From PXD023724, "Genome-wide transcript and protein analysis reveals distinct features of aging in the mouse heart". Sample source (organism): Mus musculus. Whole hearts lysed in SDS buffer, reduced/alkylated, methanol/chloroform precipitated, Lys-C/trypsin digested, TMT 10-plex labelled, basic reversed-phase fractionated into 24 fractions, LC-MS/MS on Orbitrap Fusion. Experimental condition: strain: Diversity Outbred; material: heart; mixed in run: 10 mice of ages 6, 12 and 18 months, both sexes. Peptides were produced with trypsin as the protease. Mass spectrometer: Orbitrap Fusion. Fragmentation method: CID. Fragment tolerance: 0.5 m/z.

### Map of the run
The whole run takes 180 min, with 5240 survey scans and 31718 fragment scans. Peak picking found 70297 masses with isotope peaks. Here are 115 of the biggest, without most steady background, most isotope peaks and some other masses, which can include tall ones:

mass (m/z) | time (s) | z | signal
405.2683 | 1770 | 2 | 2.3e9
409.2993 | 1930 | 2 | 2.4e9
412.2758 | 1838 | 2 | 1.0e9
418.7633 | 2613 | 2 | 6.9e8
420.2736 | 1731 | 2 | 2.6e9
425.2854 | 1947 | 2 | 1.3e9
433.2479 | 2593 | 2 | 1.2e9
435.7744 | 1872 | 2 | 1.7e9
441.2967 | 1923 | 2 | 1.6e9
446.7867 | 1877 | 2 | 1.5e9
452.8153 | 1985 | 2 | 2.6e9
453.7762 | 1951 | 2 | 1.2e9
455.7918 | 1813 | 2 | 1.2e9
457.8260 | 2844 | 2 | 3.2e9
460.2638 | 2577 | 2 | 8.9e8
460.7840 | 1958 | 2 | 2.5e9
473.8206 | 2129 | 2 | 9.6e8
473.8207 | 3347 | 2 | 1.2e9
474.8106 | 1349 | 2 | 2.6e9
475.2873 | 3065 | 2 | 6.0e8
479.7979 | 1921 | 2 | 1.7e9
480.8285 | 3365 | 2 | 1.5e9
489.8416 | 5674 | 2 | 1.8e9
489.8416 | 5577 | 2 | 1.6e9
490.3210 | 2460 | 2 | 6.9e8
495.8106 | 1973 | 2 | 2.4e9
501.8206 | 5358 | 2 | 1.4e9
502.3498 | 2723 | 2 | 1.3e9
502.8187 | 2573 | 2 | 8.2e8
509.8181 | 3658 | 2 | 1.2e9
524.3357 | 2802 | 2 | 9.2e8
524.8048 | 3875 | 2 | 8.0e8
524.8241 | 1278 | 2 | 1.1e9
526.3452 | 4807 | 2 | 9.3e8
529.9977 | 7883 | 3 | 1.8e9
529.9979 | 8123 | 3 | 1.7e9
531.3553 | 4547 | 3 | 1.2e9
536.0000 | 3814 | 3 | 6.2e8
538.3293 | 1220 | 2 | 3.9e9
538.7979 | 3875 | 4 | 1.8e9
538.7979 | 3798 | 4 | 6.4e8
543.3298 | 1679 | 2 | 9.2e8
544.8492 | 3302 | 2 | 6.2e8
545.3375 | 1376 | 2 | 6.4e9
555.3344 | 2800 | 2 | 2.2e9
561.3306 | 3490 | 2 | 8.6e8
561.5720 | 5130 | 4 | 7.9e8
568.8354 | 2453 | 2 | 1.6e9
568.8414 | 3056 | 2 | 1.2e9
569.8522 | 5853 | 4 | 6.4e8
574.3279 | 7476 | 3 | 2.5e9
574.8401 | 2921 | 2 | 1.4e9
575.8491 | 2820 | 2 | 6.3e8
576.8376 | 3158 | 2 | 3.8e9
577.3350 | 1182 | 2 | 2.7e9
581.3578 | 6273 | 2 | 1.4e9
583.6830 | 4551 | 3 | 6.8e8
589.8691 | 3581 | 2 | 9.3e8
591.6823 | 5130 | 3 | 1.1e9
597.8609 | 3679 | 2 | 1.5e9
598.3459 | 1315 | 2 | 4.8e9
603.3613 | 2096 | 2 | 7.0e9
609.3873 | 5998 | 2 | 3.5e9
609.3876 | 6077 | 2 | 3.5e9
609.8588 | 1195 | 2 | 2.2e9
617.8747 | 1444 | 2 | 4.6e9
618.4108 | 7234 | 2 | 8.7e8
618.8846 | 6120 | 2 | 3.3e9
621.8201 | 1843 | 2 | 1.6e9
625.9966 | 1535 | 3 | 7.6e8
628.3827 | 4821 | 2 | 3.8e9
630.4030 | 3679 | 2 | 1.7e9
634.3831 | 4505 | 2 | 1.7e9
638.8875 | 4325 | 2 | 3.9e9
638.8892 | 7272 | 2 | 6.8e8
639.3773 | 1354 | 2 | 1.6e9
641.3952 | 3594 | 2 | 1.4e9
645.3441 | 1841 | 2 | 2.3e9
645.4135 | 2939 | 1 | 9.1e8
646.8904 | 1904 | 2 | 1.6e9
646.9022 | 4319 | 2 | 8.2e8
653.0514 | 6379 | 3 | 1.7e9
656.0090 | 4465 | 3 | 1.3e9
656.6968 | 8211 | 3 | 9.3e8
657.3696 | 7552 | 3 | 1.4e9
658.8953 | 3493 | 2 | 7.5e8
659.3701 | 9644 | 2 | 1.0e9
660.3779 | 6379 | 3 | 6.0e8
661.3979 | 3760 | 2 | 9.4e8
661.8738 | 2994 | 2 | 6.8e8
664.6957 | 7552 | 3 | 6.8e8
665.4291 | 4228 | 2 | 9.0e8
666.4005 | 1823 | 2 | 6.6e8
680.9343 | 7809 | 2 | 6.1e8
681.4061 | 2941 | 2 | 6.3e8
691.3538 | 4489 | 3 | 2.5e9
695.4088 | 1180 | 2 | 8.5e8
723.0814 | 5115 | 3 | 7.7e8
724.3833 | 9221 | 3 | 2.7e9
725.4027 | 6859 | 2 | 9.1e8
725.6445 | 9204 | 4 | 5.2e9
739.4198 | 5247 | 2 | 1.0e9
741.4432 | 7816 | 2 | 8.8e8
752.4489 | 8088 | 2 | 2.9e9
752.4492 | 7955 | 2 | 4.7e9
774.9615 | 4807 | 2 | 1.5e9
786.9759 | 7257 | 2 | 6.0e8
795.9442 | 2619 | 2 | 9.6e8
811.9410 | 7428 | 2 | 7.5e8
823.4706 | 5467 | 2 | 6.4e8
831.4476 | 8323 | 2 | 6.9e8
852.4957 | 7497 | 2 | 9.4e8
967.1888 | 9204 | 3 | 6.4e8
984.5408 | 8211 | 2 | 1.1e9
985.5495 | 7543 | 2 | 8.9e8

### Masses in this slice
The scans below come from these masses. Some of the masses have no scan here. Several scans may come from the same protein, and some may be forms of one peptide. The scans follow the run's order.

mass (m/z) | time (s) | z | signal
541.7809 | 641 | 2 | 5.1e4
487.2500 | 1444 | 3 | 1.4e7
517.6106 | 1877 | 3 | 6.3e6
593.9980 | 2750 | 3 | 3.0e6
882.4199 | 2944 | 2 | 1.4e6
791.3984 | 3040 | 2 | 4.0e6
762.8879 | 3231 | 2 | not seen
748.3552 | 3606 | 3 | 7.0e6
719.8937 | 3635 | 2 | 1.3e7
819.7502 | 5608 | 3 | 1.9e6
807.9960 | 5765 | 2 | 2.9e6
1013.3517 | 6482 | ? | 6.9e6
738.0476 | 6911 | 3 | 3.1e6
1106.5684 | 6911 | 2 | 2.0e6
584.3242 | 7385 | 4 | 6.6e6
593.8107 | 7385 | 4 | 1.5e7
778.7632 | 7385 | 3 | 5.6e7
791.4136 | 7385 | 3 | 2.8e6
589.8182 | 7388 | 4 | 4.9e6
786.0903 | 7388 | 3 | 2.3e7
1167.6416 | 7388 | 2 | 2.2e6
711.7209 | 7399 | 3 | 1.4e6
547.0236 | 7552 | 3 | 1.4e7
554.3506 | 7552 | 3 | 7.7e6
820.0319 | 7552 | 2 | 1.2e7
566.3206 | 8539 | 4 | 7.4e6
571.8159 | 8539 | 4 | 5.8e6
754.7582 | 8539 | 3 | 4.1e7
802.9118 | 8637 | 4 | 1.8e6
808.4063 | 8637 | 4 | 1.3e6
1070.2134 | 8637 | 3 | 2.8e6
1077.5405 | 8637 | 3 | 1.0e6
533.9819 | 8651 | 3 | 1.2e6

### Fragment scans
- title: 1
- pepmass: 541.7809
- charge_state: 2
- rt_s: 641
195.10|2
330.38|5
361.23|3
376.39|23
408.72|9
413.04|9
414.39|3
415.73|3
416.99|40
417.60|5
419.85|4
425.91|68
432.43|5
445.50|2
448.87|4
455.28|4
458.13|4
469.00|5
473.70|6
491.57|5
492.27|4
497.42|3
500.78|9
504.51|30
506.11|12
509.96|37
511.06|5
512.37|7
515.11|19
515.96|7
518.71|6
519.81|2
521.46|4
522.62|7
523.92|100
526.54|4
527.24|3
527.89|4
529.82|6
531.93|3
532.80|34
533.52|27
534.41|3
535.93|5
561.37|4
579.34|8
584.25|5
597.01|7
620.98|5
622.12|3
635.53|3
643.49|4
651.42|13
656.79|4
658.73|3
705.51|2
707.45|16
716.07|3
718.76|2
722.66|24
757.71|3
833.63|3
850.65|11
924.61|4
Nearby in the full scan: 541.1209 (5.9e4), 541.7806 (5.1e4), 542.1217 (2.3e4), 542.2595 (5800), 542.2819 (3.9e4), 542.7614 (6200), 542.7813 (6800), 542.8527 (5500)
Explained peaks:
376.39	y1 +K[TMT6plex]
504.51	y2 +Q
651.42	y3 +M[Oxidation]
722.66	y4 +A
850.65	y5 +Q
425.91	y5++
361.23	b3 +TMQ
432.43	b4 +A
579.34	b5 +M[Oxidation]
707.45	b6 +Q
705.51	y4-NH3
833.63	y5-NH3
414.39	b4-H2O
561.37	b5-H2O
532.80	prec-H2O++
Peptide call: TMQAM[Oxidation]QK[TMT6plex] [very high]
From: Alpha-actinin-2 (Actn2, Q9JI91)

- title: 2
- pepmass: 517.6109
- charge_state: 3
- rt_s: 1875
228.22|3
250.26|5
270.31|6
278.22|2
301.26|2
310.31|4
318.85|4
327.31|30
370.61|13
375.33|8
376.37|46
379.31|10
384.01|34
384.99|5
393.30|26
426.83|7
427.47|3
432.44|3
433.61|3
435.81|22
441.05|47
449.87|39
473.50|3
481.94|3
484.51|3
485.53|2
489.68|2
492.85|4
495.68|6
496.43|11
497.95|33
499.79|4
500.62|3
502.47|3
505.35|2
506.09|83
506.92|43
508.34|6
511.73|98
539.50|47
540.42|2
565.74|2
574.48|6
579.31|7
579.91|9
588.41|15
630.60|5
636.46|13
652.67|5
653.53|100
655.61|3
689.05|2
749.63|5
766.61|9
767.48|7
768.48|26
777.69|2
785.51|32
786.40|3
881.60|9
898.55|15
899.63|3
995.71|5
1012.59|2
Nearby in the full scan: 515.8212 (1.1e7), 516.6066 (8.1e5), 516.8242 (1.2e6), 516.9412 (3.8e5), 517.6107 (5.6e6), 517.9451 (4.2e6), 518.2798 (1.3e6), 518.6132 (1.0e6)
Explained peaks:
376.37	y1 +K[TMT6plex]
539.50	y2 +Y
270.31	y2++
653.53	y3 +N
327.31	y3++
766.61	y4 +I
384.01	y4++
630.60	y8++
785.51	b6
898.55	b7 +I
449.87	b7++
1012.59	b8 +N
588.41	b9++ +Y
636.46	y3-NH3
768.48	b6-NH3
393.30	a3 or b6++
511.73	prec-H2O+++
786.40	b6 M+1
899.63	b7 M+1
Peptide call: QYEHNIINYK[TMT6plex] [very high]
From: Alpha-actinin-2 (Actn2, Q9JI91)

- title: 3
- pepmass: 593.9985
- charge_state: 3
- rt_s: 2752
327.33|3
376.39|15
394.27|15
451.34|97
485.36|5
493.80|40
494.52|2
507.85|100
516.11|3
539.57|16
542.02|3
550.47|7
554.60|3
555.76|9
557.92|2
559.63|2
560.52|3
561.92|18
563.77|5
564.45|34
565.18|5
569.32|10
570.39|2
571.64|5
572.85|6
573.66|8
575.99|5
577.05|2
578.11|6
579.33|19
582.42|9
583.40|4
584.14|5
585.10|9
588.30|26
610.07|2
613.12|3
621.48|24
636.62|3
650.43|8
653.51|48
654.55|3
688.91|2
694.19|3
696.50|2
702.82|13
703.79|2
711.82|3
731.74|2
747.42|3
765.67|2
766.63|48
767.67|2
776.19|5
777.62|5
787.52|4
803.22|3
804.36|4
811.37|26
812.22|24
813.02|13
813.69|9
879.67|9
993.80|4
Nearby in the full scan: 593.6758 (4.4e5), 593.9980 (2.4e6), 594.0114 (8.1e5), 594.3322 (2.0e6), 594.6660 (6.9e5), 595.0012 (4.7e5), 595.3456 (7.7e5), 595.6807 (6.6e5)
Compared with scan 2, the neutral mass is about 229.16 Da heavier. Recurring here: that scan's y1, y2, y3 and y4. Moved by the same mass, divided by the ion's charge: scan 2's b7++ to 564.45.
Explained peaks:
376.39	y1 +K[TMT6plex]
539.57	y2 +Y
653.51	y3 +N
766.63	y4 +I
879.67	y5 +I
993.80	y6 +N
650.43	b3 +[TMT6plex]-QYE
787.52	b4 +H
394.27	b4++
451.34	b5++ +N
507.85	b6++ +I
564.45	b7++ +I
621.48	b8++ or y8-H2O++
588.30	prec-H2O+++
654.55	y3 M+1
767.67	y4 M+1
Peptide call: [TMT6plex]-QYEHNIINYK[TMT6plex] [very high]
From: Alpha-actinin-2 (Actn2, Q9JI91)

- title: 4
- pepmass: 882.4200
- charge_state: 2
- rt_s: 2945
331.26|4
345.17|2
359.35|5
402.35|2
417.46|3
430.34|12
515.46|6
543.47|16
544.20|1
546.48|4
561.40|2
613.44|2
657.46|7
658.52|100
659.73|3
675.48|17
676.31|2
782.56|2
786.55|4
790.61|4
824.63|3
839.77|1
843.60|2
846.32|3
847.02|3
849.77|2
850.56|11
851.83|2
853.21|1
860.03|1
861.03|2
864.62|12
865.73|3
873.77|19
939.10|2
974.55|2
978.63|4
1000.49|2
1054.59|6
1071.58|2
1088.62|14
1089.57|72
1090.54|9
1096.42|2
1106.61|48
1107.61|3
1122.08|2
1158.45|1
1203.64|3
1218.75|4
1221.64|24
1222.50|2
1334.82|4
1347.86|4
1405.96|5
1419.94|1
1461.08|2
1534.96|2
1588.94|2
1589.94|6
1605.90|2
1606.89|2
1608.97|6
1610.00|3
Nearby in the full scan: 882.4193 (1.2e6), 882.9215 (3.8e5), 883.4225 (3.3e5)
Explained peaks:
417.46	y3 +LER
546.48	y4 +E
675.48	y5 +E
790.61	y6 +D
978.63	y8 +GM
1106.61	y9 +Q
1221.64	y10 +N[Deamidated]
1334.82	y11 +I
1405.96	y12 +A
359.35	b1 +[TMT6plex]-E
430.34	b2 +A
543.47	b3 +I
658.52	b4 +N[Deamidated]
786.55	b5 +Q
843.60	b6 +G
974.55	b7 +M
1089.57	b8 +D
1218.75	b9 +E
1347.86	b10 +E
1589.94	b12 +LE
657.46	y5-H2O
1088.62	y9-H2O
1203.64	y10-H2O
331.26	a1
402.35	a2
515.46	a3
873.77	prec-H2O++
676.31	y5 M+1
1090.54	b8 M+1
1107.61	y9 M+1
1222.50	y10 M+1
Peptide call: [TMT6plex]-EAIN[Deamidated]QGMDEELER [high]
From: Pyruvate dehydrogenase E1 component subunit beta, mitochondrial (Pdhb, Q9D051)

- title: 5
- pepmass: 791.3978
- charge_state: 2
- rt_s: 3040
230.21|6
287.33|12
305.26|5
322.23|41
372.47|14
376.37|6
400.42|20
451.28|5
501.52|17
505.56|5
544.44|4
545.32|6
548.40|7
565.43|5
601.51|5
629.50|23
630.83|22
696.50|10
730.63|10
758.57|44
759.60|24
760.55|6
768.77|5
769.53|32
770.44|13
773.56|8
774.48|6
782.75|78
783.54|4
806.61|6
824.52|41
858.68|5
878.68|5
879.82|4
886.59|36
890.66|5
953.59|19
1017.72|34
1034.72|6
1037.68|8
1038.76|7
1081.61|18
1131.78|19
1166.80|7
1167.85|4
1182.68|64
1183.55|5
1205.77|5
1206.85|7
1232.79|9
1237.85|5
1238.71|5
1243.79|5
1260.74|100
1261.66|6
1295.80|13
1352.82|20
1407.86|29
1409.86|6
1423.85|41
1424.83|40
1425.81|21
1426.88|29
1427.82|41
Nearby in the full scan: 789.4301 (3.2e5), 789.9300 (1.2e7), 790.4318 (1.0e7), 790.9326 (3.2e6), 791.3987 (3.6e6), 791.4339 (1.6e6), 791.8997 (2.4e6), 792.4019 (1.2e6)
Explained peaks:
322.23	y2 +FR
451.28	y3 +E
565.43	y4 +N
696.50	y5 +M
824.52	y6 +Q
953.59	y7 +E
1081.61	y8 +Q
1182.68	y9 +T
1295.80	y10 +I
287.33	b1 +[TMT6plex]-G
400.42	b2 +I
501.52	b3 +T
629.50	b4 +Q
758.57	b5 +E
886.59	b6 +Q
1017.72	b7 +M
1131.78	b8 +N
1260.74	b9 +E
1407.86	b10 +F
305.26	y2-NH3
548.40	y4-NH3
806.61	y6-H2O
1243.79	b9-NH3
372.47	a2
601.51	a4
730.63	a5
858.68	a6
1232.79	a9
782.75	prec-H2O++
759.60	b5 M+1
1183.55	y9 M+1
1261.66	b9 M+1
Peptide call: [TMT6plex]-GITQEQMNEFR [very high]
From: Alpha-actinin-2 (Actn2, Q9JI91)

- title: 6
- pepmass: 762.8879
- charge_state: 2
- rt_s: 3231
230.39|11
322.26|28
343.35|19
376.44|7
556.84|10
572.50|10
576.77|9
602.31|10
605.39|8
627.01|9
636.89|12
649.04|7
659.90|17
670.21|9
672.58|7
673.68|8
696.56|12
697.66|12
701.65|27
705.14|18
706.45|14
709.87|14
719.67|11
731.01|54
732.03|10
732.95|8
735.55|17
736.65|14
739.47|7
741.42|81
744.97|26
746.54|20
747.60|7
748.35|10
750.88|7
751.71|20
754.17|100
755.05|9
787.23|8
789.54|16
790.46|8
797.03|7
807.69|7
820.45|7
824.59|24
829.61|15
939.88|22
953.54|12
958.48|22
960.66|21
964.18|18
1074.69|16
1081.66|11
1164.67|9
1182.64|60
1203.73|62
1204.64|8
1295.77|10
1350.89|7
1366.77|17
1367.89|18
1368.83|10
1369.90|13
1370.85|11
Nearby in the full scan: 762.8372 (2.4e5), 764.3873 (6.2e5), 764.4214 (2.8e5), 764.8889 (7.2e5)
Relative to scan 5, the neutral mass is about 57.02 Da lighter. The peaks in common include that scan's y2, y5, y6, y7, y8 and y9. Moved by the same mass: scan 5's b2 to 343.35 (b1 here), b4 to 572.50 (b3 here), b5 to 701.65 (b4 here), b6 to 829.61 (b5 here), b7 to 960.66 (b6 here).
Explained peaks:
322.26	y2 +FR
696.56	y5 +MNE
824.59	y6 +Q
953.54	y7 +E
1081.66	y8 +Q
1182.64	y9 +T
343.35	b1 +[TMT6plex]-I
572.50	b3 +TQ
701.65	b4 +E
829.61	b5 +Q
960.66	b6 +M
1074.69	b7 +N
1203.73	b8 +E
1350.89	b9 +F
1164.67	y9-H2O
673.68	a4
754.17	prec-H2O++
1204.64	b8 M+1
Peptide call: [TMT6plex]-ITQEQMNEFR [very high]
From: Alpha-actinin-2 (Actn2, Q9JI91)

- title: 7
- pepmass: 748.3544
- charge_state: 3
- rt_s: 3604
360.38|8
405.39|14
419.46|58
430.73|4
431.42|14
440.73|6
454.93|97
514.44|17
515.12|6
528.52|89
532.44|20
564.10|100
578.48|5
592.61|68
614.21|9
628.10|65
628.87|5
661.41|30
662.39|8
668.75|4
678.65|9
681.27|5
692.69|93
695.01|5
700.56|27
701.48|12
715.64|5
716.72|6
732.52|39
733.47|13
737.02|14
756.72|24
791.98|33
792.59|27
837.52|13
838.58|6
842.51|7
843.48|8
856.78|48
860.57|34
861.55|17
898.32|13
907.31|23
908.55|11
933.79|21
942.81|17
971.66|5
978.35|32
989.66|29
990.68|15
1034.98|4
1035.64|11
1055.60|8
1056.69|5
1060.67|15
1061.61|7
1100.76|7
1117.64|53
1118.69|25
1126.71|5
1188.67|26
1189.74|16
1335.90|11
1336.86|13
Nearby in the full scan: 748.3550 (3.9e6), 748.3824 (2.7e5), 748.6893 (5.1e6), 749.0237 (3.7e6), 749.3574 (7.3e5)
Explained peaks:
360.38	y3 +ANR
431.42	y4 +A
532.44	y5 +T
661.41	y6 +E
732.52	y7 +A
860.57	y8 +Q
989.66	y9 +E
1060.67	y10 +A
1117.64	y11 +G
1188.67	y12 +A
1335.90	y13 +F
668.75	y13++
700.56	b3 +[TMT6plex]-C[Carbamidomethyl]FY
837.52	b4 +H
419.46	b4++
454.93	b5++ +A
1055.60	b6 +F
528.52	b6++
1126.71	b7 +A
564.10	b7++
592.61	b8++ +G
628.10	b9++ +A
692.69	b10++ +E
756.72	b11++ +Q
791.98	b12++ +A
856.78	b13++ +E
907.31	b14++ +T
942.81	b15++ +A
978.35	b16++ +A
1034.98	b17++ +N
514.44	y5-H2O
842.51	y8-H2O
843.48	y8-NH3
971.66	y9-H2O
695.01	y14-H2O++
933.79	b15-H2O++
662.39	y6 M+1
701.48	b3 M+1
733.47	y7 M+1
838.58	b4 M+1
861.55	y8 M+1
990.68	y9 M+1
1056.69	b6 M+1
1061.61	y10 M+1
1118.69	y11 M+1
1189.74	y12 M+1
Peptide call: [TMT6plex]-C[Carbamidomethyl]FYHAFAGAEQAETAANR [very high]
From: Alpha-actinin-2 (Actn2, Q9JI91) (or a close relative)

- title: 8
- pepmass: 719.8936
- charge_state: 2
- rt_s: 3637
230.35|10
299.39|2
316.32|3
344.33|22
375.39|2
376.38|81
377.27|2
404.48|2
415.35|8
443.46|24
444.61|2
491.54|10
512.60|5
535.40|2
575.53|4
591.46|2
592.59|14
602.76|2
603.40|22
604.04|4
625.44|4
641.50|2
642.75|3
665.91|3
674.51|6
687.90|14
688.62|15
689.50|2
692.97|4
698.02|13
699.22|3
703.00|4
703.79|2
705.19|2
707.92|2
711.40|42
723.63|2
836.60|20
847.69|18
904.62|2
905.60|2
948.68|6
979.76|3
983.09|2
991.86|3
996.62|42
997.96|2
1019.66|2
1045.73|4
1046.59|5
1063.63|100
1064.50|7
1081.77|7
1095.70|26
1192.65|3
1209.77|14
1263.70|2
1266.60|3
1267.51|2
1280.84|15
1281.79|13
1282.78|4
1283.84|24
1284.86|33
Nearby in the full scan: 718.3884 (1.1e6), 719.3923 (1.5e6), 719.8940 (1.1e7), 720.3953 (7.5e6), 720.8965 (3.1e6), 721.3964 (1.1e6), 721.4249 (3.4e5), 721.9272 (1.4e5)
Explained peaks:
376.38	y1 +K[TMT6plex]
491.54	y2 +D
592.59	y3 +T
836.60	y5 +LM
996.62	y6 +C[Carbamidomethyl]
1095.70	y7 +V
344.33	b1 +[TMT6plex]-N
443.46	b2 +V
603.40	b3 +C[Carbamidomethyl]
847.69	b5 +LM
948.68	b6 +T
1063.63	b7 +D
1045.73	b7-H2O
1046.59	b7-NH3
316.32	a1
415.35	a2
688.62	a4
377.27	y1 M+1
444.61	b2 M+1
1064.50	b7 M+1
Peptide call: [TMT6plex]-NVC[Carbamidomethyl]LMTDK[TMT6plex] [very high]
From: Hydroxyacid-oxoacid transhydrogenase, mitochondrial (Adhfe1, Q8R0N6)

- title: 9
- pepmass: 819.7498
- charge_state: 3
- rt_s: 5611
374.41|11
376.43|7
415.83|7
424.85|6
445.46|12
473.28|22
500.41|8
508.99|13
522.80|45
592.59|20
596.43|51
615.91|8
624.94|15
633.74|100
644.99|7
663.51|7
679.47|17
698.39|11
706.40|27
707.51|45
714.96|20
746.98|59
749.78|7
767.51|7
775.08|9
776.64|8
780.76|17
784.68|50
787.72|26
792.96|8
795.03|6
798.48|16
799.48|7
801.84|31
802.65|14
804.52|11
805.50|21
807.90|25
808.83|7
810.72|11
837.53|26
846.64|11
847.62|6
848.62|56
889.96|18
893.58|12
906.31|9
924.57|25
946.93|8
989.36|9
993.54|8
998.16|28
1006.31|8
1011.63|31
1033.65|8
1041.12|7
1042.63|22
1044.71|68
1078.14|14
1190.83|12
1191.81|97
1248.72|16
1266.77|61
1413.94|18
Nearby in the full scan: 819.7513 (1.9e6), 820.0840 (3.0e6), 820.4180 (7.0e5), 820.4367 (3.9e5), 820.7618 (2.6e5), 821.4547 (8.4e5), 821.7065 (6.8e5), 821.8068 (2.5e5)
Explained peaks:
374.41	y3 +AQR
445.46	y4 +A
592.59	y5 +F
679.47	y6 +S
837.53	y8 +GT
924.57	y9 +S
1011.63	y10 +S
1266.77	y13 +PSA
633.74	y13++
1413.94	y14 +F
707.51	y14++
805.50	y16++ +PV
906.31	y18++ +SN
848.62	b6
424.85	b6++
1044.71	b8 +PV
1191.81	b9 +F
596.43	b9++
644.99	b10++ +P
767.51	b13++ +SAS
889.96	b16++ +SGT
1042.63	b19++ +SFA
1078.14	b20++ +A
993.54	y10-H2O
1248.72	y13-H2O
624.94	y13-H2O++
998.16	b18-H2O++
1033.65	b19-H2O++
Peptide call: [TMT6plex]-AFAQSNPVFPSASSGTSFAAQR [very high]
From: RNA-binding protein 20 (Rbm20, Q3UQS8)

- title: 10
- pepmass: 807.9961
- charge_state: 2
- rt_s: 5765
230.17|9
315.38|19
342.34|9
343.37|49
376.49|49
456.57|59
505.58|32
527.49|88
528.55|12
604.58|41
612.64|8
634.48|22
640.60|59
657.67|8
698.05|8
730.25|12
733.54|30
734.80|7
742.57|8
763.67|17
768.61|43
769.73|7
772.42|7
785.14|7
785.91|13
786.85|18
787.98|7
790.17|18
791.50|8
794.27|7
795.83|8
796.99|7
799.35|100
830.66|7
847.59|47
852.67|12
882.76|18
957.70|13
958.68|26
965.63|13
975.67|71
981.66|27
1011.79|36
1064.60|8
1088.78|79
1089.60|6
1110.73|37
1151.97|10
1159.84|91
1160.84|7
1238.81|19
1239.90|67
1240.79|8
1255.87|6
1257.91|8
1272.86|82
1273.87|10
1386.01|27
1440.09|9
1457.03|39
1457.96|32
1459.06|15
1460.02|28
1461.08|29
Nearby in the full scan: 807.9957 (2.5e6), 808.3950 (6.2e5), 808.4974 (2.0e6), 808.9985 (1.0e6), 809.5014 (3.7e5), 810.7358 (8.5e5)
Explained peaks:
376.49	y1 +K[TMT6plex]
505.58	y2 +E
604.58	y3 +V
733.54	y4 +E
847.59	y5 +N
975.67	y6 +Q
1088.78	y7 +I
1159.84	y8 +A
1272.86	y9 +L
343.37	b1 +[TMT6plex]-I
456.57	b2 +L
527.49	b3 +A
640.60	b4 +I
768.61	b5 +Q
882.76	b6 +N
1011.79	b7 +E
1110.73	b8 +V
1239.90	b9 +E
830.66	y5-NH3
957.70	y6-H2O
958.68	y6-NH3
1255.87	y9-NH3
315.38	a1
612.64	a4
799.35	prec-H2O++
528.55	b3 M+1
769.73	b5 M+1
1089.60	y7 M+1
1160.84	y8 M+1
1240.79	b9 M+1
1273.87	y9 M+1
Peptide call: [TMT6plex]-ILAIQNEVEK[TMT6plex] [very high]
From: Alpha-actinin-2 (Actn2, Q9JI91)

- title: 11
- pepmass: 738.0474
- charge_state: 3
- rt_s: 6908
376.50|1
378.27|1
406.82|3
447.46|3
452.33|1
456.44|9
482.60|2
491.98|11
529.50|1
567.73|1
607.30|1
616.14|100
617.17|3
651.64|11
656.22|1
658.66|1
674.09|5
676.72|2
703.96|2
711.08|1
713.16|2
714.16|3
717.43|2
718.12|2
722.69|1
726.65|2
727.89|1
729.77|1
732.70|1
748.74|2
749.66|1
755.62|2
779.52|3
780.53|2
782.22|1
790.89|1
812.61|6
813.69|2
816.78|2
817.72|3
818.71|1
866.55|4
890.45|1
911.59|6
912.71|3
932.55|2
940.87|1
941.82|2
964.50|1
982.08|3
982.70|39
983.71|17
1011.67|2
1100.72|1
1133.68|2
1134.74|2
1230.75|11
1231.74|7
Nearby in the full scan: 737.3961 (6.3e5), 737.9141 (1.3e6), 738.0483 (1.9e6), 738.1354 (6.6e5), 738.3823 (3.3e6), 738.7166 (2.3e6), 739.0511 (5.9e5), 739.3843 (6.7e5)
Explained peaks:
779.52	y6
866.55	y7 +S
1133.68	y10 +PGL
1230.75	y11 +P
616.14	y11++
651.64	y12++ +A
812.61	b6
406.82	b6++
911.59	b7 +V
456.44	b7++
982.70	b8 +A
491.98	b8++
674.09	b12++
717.43	b13++ +S
780.53	y6 M+1
813.69	b6 M+1
912.71	b7 M+1
983.71	b8 M+1
1134.74	y10 M+1
1231.74	y11 M+1
Peptide call: [TMT6plex]-ADLPEGVAPPGLSPAEFC[Carbamidomethyl]R [very high]
From: Mitochondrial Rho GTPase 2 (Rhot2, Q8JZN7)

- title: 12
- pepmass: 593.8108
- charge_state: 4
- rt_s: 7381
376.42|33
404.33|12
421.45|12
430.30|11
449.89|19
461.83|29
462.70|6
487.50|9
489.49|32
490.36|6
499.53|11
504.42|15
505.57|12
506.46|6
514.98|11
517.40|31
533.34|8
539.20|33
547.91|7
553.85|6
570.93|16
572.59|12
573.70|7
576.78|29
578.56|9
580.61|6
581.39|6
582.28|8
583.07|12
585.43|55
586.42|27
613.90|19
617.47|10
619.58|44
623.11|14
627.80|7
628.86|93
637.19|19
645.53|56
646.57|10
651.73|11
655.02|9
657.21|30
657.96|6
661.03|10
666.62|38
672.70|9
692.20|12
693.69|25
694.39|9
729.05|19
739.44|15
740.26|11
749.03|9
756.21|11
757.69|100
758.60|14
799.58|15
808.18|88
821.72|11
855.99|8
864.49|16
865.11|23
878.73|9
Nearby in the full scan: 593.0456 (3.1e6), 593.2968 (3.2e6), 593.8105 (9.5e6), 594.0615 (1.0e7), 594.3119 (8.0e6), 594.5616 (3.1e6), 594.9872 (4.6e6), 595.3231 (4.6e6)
Explained peaks:
376.42	y1 +K[TMT6plex]
489.49	y2 +L
617.47	y3 +Q
637.19	y8++
693.69	y9++ +L
729.05	y10++ +A
757.69	y11++ +G
808.18	y12++ +T
864.49	y13++ +I
404.33	b2 +[TMT6plex]-SS
517.40	b3 +I
645.53	b4 +Q
692.20	b11++
756.21	b12++ +Q
821.72	b13++ +M
878.73	b14++ +N
490.36	y2 M+1
646.57	b4 M+1
Peptide call: [TMT6plex]-SSIQITGALEDQMNQLK[TMT6plex] with a calcium ion in place of two protons (+37.947 Da) (unlocalised) [high]
From: Alpha-actinin-2 (Actn2, Q9JI91)

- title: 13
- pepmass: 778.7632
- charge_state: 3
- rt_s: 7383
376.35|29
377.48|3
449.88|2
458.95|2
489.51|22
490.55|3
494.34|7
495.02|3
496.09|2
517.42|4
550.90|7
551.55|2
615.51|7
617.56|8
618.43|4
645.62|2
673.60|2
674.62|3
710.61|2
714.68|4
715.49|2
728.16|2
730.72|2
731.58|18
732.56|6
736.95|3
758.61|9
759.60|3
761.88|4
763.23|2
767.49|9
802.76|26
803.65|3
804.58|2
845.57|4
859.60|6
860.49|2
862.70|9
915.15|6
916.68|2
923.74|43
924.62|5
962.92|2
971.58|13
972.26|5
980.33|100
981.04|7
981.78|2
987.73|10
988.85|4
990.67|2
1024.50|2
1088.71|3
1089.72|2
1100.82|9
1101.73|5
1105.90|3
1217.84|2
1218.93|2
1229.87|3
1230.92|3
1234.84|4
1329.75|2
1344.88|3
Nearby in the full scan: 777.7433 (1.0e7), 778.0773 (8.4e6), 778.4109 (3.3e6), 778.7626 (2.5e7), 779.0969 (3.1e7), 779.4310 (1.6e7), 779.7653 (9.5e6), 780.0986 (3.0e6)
Against scan 12, the neutral mass is about 37.95 Da lighter. Recurring here: scan 12's b3, y2 and y3. Moved by the same mass, divided by the ion's charge: that scan's b12++ to 736.95, b13++ to 802.76, y9++ to 674.62.
Explained peaks:
489.51	y2 +LK[TMT6plex]
617.56	y3 +Q
731.58	y4 +N
862.70	y5 +M
990.67	y6 +Q
1234.84	y8 +ED
674.62	y9++ +L
517.42	b3 +[TMT6plex]-SSI
758.61	b5 +QI
916.68	b7 +TG
987.73	b8 +A
494.34	b8++
1100.82	b9 +L
550.90	b9++
1229.87	b10 +E
615.51	b10++
1344.88	b11 +D
736.95	b12++ +Q
802.76	b13++ +M
923.74	b15++ +NQ
980.33	b16++ +L
1088.71	y7-NH3
728.16	b12-H2O++
376.35	y1 or a2
490.55	y2 M+1
618.43	y3 M+1
732.56	y4 M+1
759.60	b5 M+1
988.85	b8 M+1
1089.72	y7-NH3 M+1
1101.73	b9 M+1
Peptide call: [TMT6plex]-SSIQITGALEDQMNQLK[TMT6plex] [very high]
From: Alpha-actinin-2 (Actn2, Q9JI91)

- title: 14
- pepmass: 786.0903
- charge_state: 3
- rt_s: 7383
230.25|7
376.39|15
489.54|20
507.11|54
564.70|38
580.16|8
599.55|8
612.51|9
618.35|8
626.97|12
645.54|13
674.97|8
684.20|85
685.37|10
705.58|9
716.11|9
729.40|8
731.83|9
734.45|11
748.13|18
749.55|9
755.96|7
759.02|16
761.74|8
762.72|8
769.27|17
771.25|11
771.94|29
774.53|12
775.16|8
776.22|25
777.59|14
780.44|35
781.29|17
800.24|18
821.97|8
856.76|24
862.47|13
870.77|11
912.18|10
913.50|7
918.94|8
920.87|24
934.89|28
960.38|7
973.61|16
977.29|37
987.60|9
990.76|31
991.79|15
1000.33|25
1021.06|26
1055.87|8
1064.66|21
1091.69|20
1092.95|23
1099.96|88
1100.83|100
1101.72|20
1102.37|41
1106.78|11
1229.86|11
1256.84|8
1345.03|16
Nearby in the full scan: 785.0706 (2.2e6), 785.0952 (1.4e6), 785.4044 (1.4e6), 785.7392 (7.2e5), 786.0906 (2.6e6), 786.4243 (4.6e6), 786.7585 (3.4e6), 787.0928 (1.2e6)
Against scan 13, this peptide measures about 21.98 Da heavier. Shared peaks include that scan's b8, b9, b10, y2, y4, y5 and y6. Shifted by that mass, divided by the ion's charge: scan 13's b12++ to 748.13, b15++ to 934.89, y8 to 1256.84.
Explained peaks:
376.39	y1 +K[TMT6plex]
489.54	y2 +L
731.83	y4 +NQ
862.47	y5 +M
990.76	y6 +Q
564.70	y7++ +D[Cation:Na]
1256.84	y8 +E
749.55	y11++ +GAL
800.24	y12++ +T
856.76	y13++ +I
920.87	y14++ +Q
977.29	y15++ +I
645.54	b4
987.60	b8
1100.83	b9 +L
1229.86	b10 +E
684.20	b11++ +D[Cation:Na]
748.13	b12++ +Q
870.77	b14++ +MN
934.89	b15++ +Q
599.55	y3-H2O
973.61	y6-NH3
674.97	b11-H2O++
780.44	prec-H2O+++
991.79	y6 M+1
1101.72	b9 M+1
Peptide call: [TMT6plex]-SSIQITGALEDQMNQLK[TMT6plex] with a sodium ion in place of a proton (+21.982 Da) (unlocalised) [high]
From: Alpha-actinin-2 (Actn2, Q9JI91)

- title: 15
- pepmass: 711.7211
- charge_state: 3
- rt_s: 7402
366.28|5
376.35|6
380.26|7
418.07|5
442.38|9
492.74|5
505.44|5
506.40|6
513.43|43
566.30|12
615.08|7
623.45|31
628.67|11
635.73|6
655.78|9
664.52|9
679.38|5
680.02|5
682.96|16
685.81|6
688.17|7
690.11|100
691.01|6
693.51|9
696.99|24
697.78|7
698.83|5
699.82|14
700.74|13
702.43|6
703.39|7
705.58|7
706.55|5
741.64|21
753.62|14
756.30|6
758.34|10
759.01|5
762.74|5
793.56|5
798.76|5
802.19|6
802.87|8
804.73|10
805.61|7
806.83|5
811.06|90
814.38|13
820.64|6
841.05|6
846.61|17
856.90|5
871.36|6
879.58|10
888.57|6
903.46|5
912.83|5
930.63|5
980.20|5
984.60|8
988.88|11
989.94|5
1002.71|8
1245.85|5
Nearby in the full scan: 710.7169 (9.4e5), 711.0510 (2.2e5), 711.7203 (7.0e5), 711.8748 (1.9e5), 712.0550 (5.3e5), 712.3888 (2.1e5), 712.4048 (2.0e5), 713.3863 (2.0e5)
Explained peaks:
442.38	y4
513.43	y5 +A
628.67	y6 +D
741.64	y7 +L
888.57	y8 +F
1002.71	y9 +N
1245.85	b9
623.45	b9++
696.99	b10++ +F
753.62	b11++ +L
811.06	b12++ +D
846.61	b13++ +A
930.63	b15++ +PA
980.20	b16++ +V
566.30	b8++ or y10-H2O++
Peptide call: [TMT6plex]-RIMEGPAFNFLDAPAVR [very high]
From: Pyruvate dehydrogenase E1 component subunit beta, mitochondrial (Pdhb, Q9D051)

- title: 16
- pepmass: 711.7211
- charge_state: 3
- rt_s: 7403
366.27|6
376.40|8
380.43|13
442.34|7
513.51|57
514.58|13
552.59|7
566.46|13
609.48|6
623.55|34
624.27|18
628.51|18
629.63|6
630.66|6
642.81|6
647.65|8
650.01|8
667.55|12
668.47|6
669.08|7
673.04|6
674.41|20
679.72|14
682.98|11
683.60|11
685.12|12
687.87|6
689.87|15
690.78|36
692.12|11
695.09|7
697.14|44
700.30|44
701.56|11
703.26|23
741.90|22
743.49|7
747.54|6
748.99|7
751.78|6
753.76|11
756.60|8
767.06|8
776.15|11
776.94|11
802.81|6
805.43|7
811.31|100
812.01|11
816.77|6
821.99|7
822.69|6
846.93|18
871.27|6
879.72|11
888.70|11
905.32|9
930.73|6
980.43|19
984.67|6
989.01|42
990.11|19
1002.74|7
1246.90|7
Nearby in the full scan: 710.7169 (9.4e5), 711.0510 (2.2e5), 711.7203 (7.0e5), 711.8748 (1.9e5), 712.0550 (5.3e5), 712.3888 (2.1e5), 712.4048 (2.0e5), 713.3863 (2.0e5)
The same precursor as scan 15 and at about the same time. Recurring here: that scan's b13++, b15++, b16++, y4, y5, y6, y8 and y9.
Explained peaks:
442.34	y4
513.51	y5 +A
628.51	y6 +D
888.70	y8 +FL
1002.74	y9 +N
380.43	b4++
816.77	b5 +G
984.67	b7 +PA
623.55	b9++ +FN
697.14	b10++ +F
753.76	b11++ +L
811.31	b12++ +D
846.93	b13++ +A
930.73	b15++ +PA
980.43	b16++ +V
566.46	b8++ or y10-H2O++
514.58	y5 M+1
629.63	y6 M+1
Peptide call: [TMT6plex]-RIMEGPAFNFLDAPAVR [very high]
From: Pyruvate dehydrogenase E1 component subunit beta, mitochondrial (Pdhb, Q9D051)

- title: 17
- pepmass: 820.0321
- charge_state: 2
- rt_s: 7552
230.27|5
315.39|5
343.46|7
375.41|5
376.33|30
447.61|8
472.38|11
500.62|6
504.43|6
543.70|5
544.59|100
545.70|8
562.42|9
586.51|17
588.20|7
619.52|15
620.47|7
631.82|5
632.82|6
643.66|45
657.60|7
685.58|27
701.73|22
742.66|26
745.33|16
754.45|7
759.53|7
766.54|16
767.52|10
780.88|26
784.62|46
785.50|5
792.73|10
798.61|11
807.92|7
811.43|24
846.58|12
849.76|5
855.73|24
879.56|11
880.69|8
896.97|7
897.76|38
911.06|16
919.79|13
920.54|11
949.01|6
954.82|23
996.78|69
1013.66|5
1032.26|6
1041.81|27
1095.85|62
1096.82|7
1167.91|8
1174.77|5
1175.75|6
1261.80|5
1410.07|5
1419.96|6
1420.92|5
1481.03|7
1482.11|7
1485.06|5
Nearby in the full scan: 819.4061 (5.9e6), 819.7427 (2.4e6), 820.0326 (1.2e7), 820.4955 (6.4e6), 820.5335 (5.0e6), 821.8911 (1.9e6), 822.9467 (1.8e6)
Explained peaks:
376.33	y1 +K[TMT6plex]
447.61	y2 +A
544.59	y3 +P
643.66	y4 +V
742.66	y5 +V
855.73	y6 +L
954.82	y7 +V
1167.91	y9 +NV
343.46	b1 +[TMT6plex]-I
472.38	b2 +E
586.51	b3 +N
685.58	b4 +V
784.62	b5 +V
897.76	b6 +L
996.78	b7 +V
1095.85	b8 +V
766.54	b5-H2O
1174.77	b9-H2O
315.39	a1
657.60	a4
811.43	prec-H2O++
545.70	y3 M+1
767.52	b5-H2O M+1
785.50	b5 M+1
1096.82	b8 M+1
Peptide call: [TMT6plex]-IENVVLVVPAK[TMT6plex] [very high]
From: Xaa-Pro aminopeptidase 1 (Xpnpep1, Q6P1B1)

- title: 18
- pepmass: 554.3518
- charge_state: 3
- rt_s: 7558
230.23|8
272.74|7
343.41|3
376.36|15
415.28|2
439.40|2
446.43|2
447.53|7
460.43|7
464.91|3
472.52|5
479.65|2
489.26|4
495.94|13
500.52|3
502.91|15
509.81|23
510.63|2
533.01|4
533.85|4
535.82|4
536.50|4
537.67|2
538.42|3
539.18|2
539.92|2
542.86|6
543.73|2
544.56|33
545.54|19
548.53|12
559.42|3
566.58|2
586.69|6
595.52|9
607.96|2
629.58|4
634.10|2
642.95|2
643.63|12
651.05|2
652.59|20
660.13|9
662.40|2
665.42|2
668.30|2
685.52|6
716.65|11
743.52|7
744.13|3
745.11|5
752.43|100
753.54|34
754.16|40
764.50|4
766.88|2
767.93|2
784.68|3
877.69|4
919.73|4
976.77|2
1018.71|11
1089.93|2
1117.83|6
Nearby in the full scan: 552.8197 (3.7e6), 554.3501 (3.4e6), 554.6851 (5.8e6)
Explained peaks: none made
Peptide call: unassigned

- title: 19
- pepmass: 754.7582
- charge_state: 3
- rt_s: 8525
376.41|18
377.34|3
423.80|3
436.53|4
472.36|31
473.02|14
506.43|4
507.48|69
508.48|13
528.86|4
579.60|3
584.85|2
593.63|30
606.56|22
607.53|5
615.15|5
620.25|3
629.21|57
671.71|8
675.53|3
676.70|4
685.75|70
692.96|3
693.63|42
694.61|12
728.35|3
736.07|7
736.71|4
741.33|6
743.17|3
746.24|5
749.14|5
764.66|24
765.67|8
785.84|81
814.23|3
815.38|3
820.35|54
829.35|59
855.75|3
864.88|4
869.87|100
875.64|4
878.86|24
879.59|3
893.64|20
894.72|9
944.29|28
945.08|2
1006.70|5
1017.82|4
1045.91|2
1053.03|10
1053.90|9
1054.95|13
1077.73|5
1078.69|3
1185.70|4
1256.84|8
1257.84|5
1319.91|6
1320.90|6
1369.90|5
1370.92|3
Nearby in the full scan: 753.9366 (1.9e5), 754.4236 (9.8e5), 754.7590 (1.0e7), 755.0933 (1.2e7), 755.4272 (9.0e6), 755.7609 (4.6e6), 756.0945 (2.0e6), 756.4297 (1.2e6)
Explained peaks:
376.41	y1 +K[TMT6plex]
507.48	y2 +M
606.56	y3 +V
693.63	y4 +S
764.66	y5 +A
893.64	y6 +E
1006.70	y7 +I
1077.73	y8 +A
1319.91	y10 +IE
472.36	b6++
1185.70	b8 +IE
593.63	b8++
1256.84	b9 +A
629.21	b9++
1369.90	b10 +I
685.75	b10++
785.84	b12++ +EA
829.35	b13++ +S
878.86	b14++ +V
944.29	b15++ +M
675.53	y4-H2O
875.64	y6-H2O
820.35	b13-H2O++
869.87	b14-H2O++
377.34	y1 M+1
508.48	y2 M+1
607.53	y3 M+1
694.61	y4 M+1
765.67	y5 M+1
894.72	y6 M+1
1078.69	y8 M+1
1257.84	b9 M+1
1320.90	y10 M+1
1370.92	b10 M+1
Peptide call: [TMT6plex]-TIRPMDIEAIEASVMK[TMT6plex] [very high]
From: Pyruvate dehydrogenase E1 component subunit beta, mitochondrial (Pdhb, Q9D051)

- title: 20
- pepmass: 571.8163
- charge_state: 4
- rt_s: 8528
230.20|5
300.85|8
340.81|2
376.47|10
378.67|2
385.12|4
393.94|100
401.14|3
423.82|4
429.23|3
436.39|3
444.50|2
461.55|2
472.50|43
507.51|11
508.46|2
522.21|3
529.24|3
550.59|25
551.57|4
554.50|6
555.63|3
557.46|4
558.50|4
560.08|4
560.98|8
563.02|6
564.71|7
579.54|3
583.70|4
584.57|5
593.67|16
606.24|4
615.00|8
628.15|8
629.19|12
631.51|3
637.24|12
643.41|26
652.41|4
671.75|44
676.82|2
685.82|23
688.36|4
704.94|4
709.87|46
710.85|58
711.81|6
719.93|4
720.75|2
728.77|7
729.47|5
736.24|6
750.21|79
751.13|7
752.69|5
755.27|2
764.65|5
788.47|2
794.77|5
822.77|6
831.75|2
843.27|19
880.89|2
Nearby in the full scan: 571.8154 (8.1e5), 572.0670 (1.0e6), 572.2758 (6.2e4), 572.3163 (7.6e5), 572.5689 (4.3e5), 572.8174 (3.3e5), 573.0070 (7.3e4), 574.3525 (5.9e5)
Explained peaks: none made
Peptide call: unassigned

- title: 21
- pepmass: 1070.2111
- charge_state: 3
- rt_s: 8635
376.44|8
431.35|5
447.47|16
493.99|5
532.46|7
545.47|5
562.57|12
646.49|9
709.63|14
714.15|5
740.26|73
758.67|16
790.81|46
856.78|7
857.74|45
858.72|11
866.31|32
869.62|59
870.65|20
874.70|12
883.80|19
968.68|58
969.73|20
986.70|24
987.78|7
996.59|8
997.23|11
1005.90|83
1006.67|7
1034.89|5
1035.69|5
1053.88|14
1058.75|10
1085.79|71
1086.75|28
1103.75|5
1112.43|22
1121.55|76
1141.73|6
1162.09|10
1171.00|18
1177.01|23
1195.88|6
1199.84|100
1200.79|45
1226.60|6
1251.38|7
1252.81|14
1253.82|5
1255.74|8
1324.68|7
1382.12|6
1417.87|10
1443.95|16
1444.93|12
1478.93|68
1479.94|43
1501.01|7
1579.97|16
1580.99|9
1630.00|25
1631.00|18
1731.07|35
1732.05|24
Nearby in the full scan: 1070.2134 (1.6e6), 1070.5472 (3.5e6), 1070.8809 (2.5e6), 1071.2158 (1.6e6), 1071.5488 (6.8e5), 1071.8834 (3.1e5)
Explained peaks:
376.44	y1 +K[TMT6plex]
447.47	y2 +A
562.57	y3 +D
709.63	y4 +F
869.62	y5 +C[Carbamidomethyl]
968.68	y6 +V
1195.88	y8 +QV
1252.81	y9 +G
1478.93	y11 +PE
740.26	y11++
1579.97	y12 +T
790.81	y12++
883.80	y14++ +GE
1005.90	y16++ +PF
1177.01	y19++ +EVN
1226.60	y20++ +V
758.67	b5
857.74	b6 +V
986.70	b7 +E
493.99	b7++
1085.79	b8 +V
1199.84	b9 +N
1443.95	b11 +PF
1501.01	b12 +G
1630.00	b13 +E
1731.07	b14 +T
866.31	b14++
1121.55	b19++
1171.00	b20++ +V
1382.12	b23++ +C[Carbamidomethyl]FD
545.47	y3-NH3
874.70	y14-H2O++
996.59	y16-H2O++
1053.88	y17-H2O++
1112.43	y18++ or b19-H2O++
858.72	b6 M+1
870.65	y5 M+1
969.73	y6 M+1
987.78	b7 M+1
1086.75	b8 M+1
1200.79	b9 M+1
1253.82	y9 M+1
1444.93	b11 M+1
1479.94	y11 M+1
1580.99	y12 M+1
1631.00	b13 M+1
1732.05	b14 M+1
Peptide call: [TMT6plex]-IDATQVEVNPFGETPEGQVVC[Carbamidomethyl]FDAK[TMT6plex] [very high]
From: Succinate--CoA ligase [GDP-forming] subunit beta, mitochondrial (Suclg2, Q9Z2I8)

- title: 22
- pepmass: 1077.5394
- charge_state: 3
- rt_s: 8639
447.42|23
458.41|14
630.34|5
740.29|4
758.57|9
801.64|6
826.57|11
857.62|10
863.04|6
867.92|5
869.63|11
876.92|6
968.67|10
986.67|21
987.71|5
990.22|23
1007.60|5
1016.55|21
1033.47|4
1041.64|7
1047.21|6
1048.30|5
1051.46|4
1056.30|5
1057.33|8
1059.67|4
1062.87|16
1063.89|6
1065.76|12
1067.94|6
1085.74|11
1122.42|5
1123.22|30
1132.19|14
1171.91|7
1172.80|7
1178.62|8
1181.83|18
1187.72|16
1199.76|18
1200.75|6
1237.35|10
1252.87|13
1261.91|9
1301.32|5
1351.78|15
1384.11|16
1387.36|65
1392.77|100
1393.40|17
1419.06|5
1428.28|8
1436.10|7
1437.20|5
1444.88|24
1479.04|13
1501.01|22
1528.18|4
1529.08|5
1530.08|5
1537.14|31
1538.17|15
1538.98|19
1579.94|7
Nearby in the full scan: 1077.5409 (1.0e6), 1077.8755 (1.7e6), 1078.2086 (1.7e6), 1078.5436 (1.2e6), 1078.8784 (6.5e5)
Against scan 21, the neutral mass is about 21.98 Da heavier. Shared peaks include scan 21's b9, b12, y2, y5, y6, y9, y11 and y12. Moved by the same mass, divided by the ion's charge: that scan's b19++ to 1132.19, b23++ to 1392.77, y16++ to 1016.55, y19++ to 1187.72, y20++ to 1237.35.
Explained peaks:
447.42	y2 +AK[TMT6plex]
869.63	y5 +C[Carbamidomethyl]FD
968.67	y6 +V
1252.87	y9 +GQV
1479.04	y11 +PE
1579.94	y12 +T
1016.55	y16++
1187.72	y19++ +EVN
1237.35	y20++ +V
1301.32	y21++ +Q
1351.78	y22++ +T
1387.36	y23++ +A
1444.88	y24++ +D
458.41	b2 +[TMT6plex]-ID
758.57	b5 +ATQ
857.62	b6 +V
986.67	b7 +E
1085.74	b8 +V
1199.76	b9 +N
1501.01	b12 +PFG
826.57	b13++ +E[Cation:Na]
990.22	b16++ +TPE
1132.19	b19++ +GQV
1261.91	b21++ +VC[Carbamidomethyl]
1392.77	b23++ +FD
1428.28	b24++ +A
1007.60	y16-H2O++
1172.80	b20-H2O++
1123.22	y18++ or b19-H2O++
1181.83	b9-H2O or b20++
987.71	b7 M+1
1200.75	b9 M+1
Peptide call: [TMT6plex]-IDATQVEVNPFGETPEGQVVC[Carbamidomethyl]FDAK[TMT6plex] and a sodium ion in place of a proton (+21.982 Da), position not fixed by the fragments [high]
From: Succinate--CoA ligase [GDP-forming] subunit beta, mitochondrial (Suclg2, Q9Z2I8)

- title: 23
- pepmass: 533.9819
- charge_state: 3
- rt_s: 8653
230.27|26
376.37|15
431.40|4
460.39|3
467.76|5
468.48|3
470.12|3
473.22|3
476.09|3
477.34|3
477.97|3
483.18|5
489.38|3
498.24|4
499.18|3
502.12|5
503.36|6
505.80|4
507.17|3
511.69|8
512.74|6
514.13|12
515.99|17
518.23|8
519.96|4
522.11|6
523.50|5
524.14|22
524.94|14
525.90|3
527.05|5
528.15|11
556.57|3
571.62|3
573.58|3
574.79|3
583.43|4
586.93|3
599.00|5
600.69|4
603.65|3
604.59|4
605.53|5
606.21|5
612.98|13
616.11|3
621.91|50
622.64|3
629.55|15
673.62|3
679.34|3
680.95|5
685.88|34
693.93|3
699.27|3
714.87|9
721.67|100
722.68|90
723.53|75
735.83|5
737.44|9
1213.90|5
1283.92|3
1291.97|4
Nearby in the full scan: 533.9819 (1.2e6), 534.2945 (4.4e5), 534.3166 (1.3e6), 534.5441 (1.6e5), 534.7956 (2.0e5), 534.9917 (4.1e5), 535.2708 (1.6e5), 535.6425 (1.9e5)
Explained peaks:
376.37	y1 +K[TMT6plex]
489.38	y2 +I
629.55	y9++
556.57	b8++
612.98	b9++ +I
523.50	a3
528.15	prec-H2O+++
Peptide call: [TMT6plex]-LAHALNDM[Oxidation]IK[TMT6plex] [low]
From: Peroxisomal ATPase PEX1 (Pex1, Q5BL07), if the peptide is right

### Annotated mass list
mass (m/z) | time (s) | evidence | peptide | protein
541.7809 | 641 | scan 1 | TMQAM[Oxidation]QK[TMT6plex] | Actn2
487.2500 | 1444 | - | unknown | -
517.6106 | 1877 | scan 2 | QYEHNIINYK[TMT6plex] | Actn2
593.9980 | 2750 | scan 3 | [TMT6plex]-QYEHNIINYK[TMT6plex] | Actn2
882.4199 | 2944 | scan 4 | [TMT6plex]-EAIN[Deamidated]QGMDEELER | Pdhb
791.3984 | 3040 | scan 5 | [TMT6plex]-GITQEQMNEFR | Actn2
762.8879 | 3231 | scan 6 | [TMT6plex]-ITQEQMNEFR | Actn2
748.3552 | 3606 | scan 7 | [TMT6plex]-C[Carbamidomethyl]FYHAFAGAEQAETAANR | Actn2 (or a close relative)
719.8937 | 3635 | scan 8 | [TMT6plex]-NVC[Carbamidomethyl]LMTDK[TMT6plex] | Adhfe1
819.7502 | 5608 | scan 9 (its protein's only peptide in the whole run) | [TMT6plex]-AFAQSNPVFPSASSGTSFAAQR | Rbm20 (rests on one peptide)
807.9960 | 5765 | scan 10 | [TMT6plex]-ILAIQNEVEK[TMT6plex] | Actn2
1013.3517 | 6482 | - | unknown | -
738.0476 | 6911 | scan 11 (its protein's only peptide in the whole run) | [TMT6plex]-ADLPEGVAPPGLSPAEFC[Carbamidomethyl]R | Rhot2 (rests on one peptide)
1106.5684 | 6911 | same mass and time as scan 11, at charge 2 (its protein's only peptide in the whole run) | [TMT6plex]-ADLPEGVAPPGLSPAEFC[Carbamidomethyl]R | Rhot2 (rests on one peptide)
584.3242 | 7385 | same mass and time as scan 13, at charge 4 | [TMT6plex]-SSIQITGALEDQMNQLK[TMT6plex] | Actn2
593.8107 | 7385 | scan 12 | [TMT6plex]-SSIQITGALEDQMNQLK[TMT6plex] with a calcium ion in place of two protons (+37.947 Da) (unlocalised) | Actn2
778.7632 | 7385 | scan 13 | [TMT6plex]-SSIQITGALEDQMNQLK[TMT6plex] | Actn2
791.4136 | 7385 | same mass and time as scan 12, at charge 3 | [TMT6plex]-SSIQITGALEDQMNQLK[TMT6plex] and a calcium ion in place of two protons (+37.947 Da), position not fixed by the fragments | Actn2
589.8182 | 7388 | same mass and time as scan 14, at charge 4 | [TMT6plex]-SSIQITGALEDQMNQLK[TMT6plex] and a sodium ion in place of a proton (+21.982 Da), position not fixed by the fragments | Actn2
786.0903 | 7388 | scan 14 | [TMT6plex]-SSIQITGALEDQMNQLK[TMT6plex] plus a sodium ion in place of a proton (+21.982 Da), site not determined | Actn2
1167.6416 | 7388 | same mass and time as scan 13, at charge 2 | [TMT6plex]-SSIQITGALEDQMNQLK[TMT6plex] | Actn2
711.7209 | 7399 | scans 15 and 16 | [TMT6plex]-RIMEGPAFNFLDAPAVR | Pdhb
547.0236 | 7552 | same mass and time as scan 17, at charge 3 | [TMT6plex]-IENVVLVVPAK[TMT6plex] | Xpnpep1
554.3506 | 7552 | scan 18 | unknown | -
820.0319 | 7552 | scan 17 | [TMT6plex]-IENVVLVVPAK[TMT6plex] | Xpnpep1
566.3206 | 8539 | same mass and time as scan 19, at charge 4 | [TMT6plex]-TIRPMDIEAIEASVMK[TMT6plex] | Pdhb
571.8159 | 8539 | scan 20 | unknown | -
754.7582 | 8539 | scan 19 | [TMT6plex]-TIRPMDIEAIEASVMK[TMT6plex] | Pdhb
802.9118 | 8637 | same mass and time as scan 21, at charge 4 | [TMT6plex]-IDATQVEVNPFGETPEGQVVC[Carbamidomethyl]FDAK[TMT6plex] | Suclg2
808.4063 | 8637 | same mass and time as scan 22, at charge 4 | [TMT6plex]-IDATQVEVNPFGETPEGQVVC[Carbamidomethyl]FDAK[TMT6plex] with a sodium ion in place of a proton (+21.982 Da); the site is not settled | Suclg2
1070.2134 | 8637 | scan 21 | [TMT6plex]-IDATQVEVNPFGETPEGQVVC[Carbamidomethyl]FDAK[TMT6plex] | Suclg2
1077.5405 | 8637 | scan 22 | [TMT6plex]-IDATQVEVNPFGETPEGQVVC[Carbamidomethyl]FDAK[TMT6plex] plus a sodium ion in place of a proton (+21.982 Da), site not determined | Suclg2
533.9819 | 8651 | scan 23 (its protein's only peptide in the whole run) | [TMT6plex]-LAHALNDM[Oxidation]IK[TMT6plex] (only a guess) | Pex1, if the peptide is right (rests on one peptide)

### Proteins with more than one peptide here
- Scans 1, 2, 3, 5, 6, 7, 10, 12, 13 and 14: 7 peptides of Alpha-actinin-2 (Actn2, Q9JI91). These scans cover residues 251-268, 312-318, 575-584, 663-689 and 749-759 of its 894 residues. 1 of the peptides could also come from a close relative.
- Scans 4, 15, 16 and 19: 3 peptides of Pyruvate dehydrogenase E1 component subunit beta, mitochondrial (Pdhb, Q9D051). These scans cover residues 37-49, 270-285 and 308-324 of its 359 residues.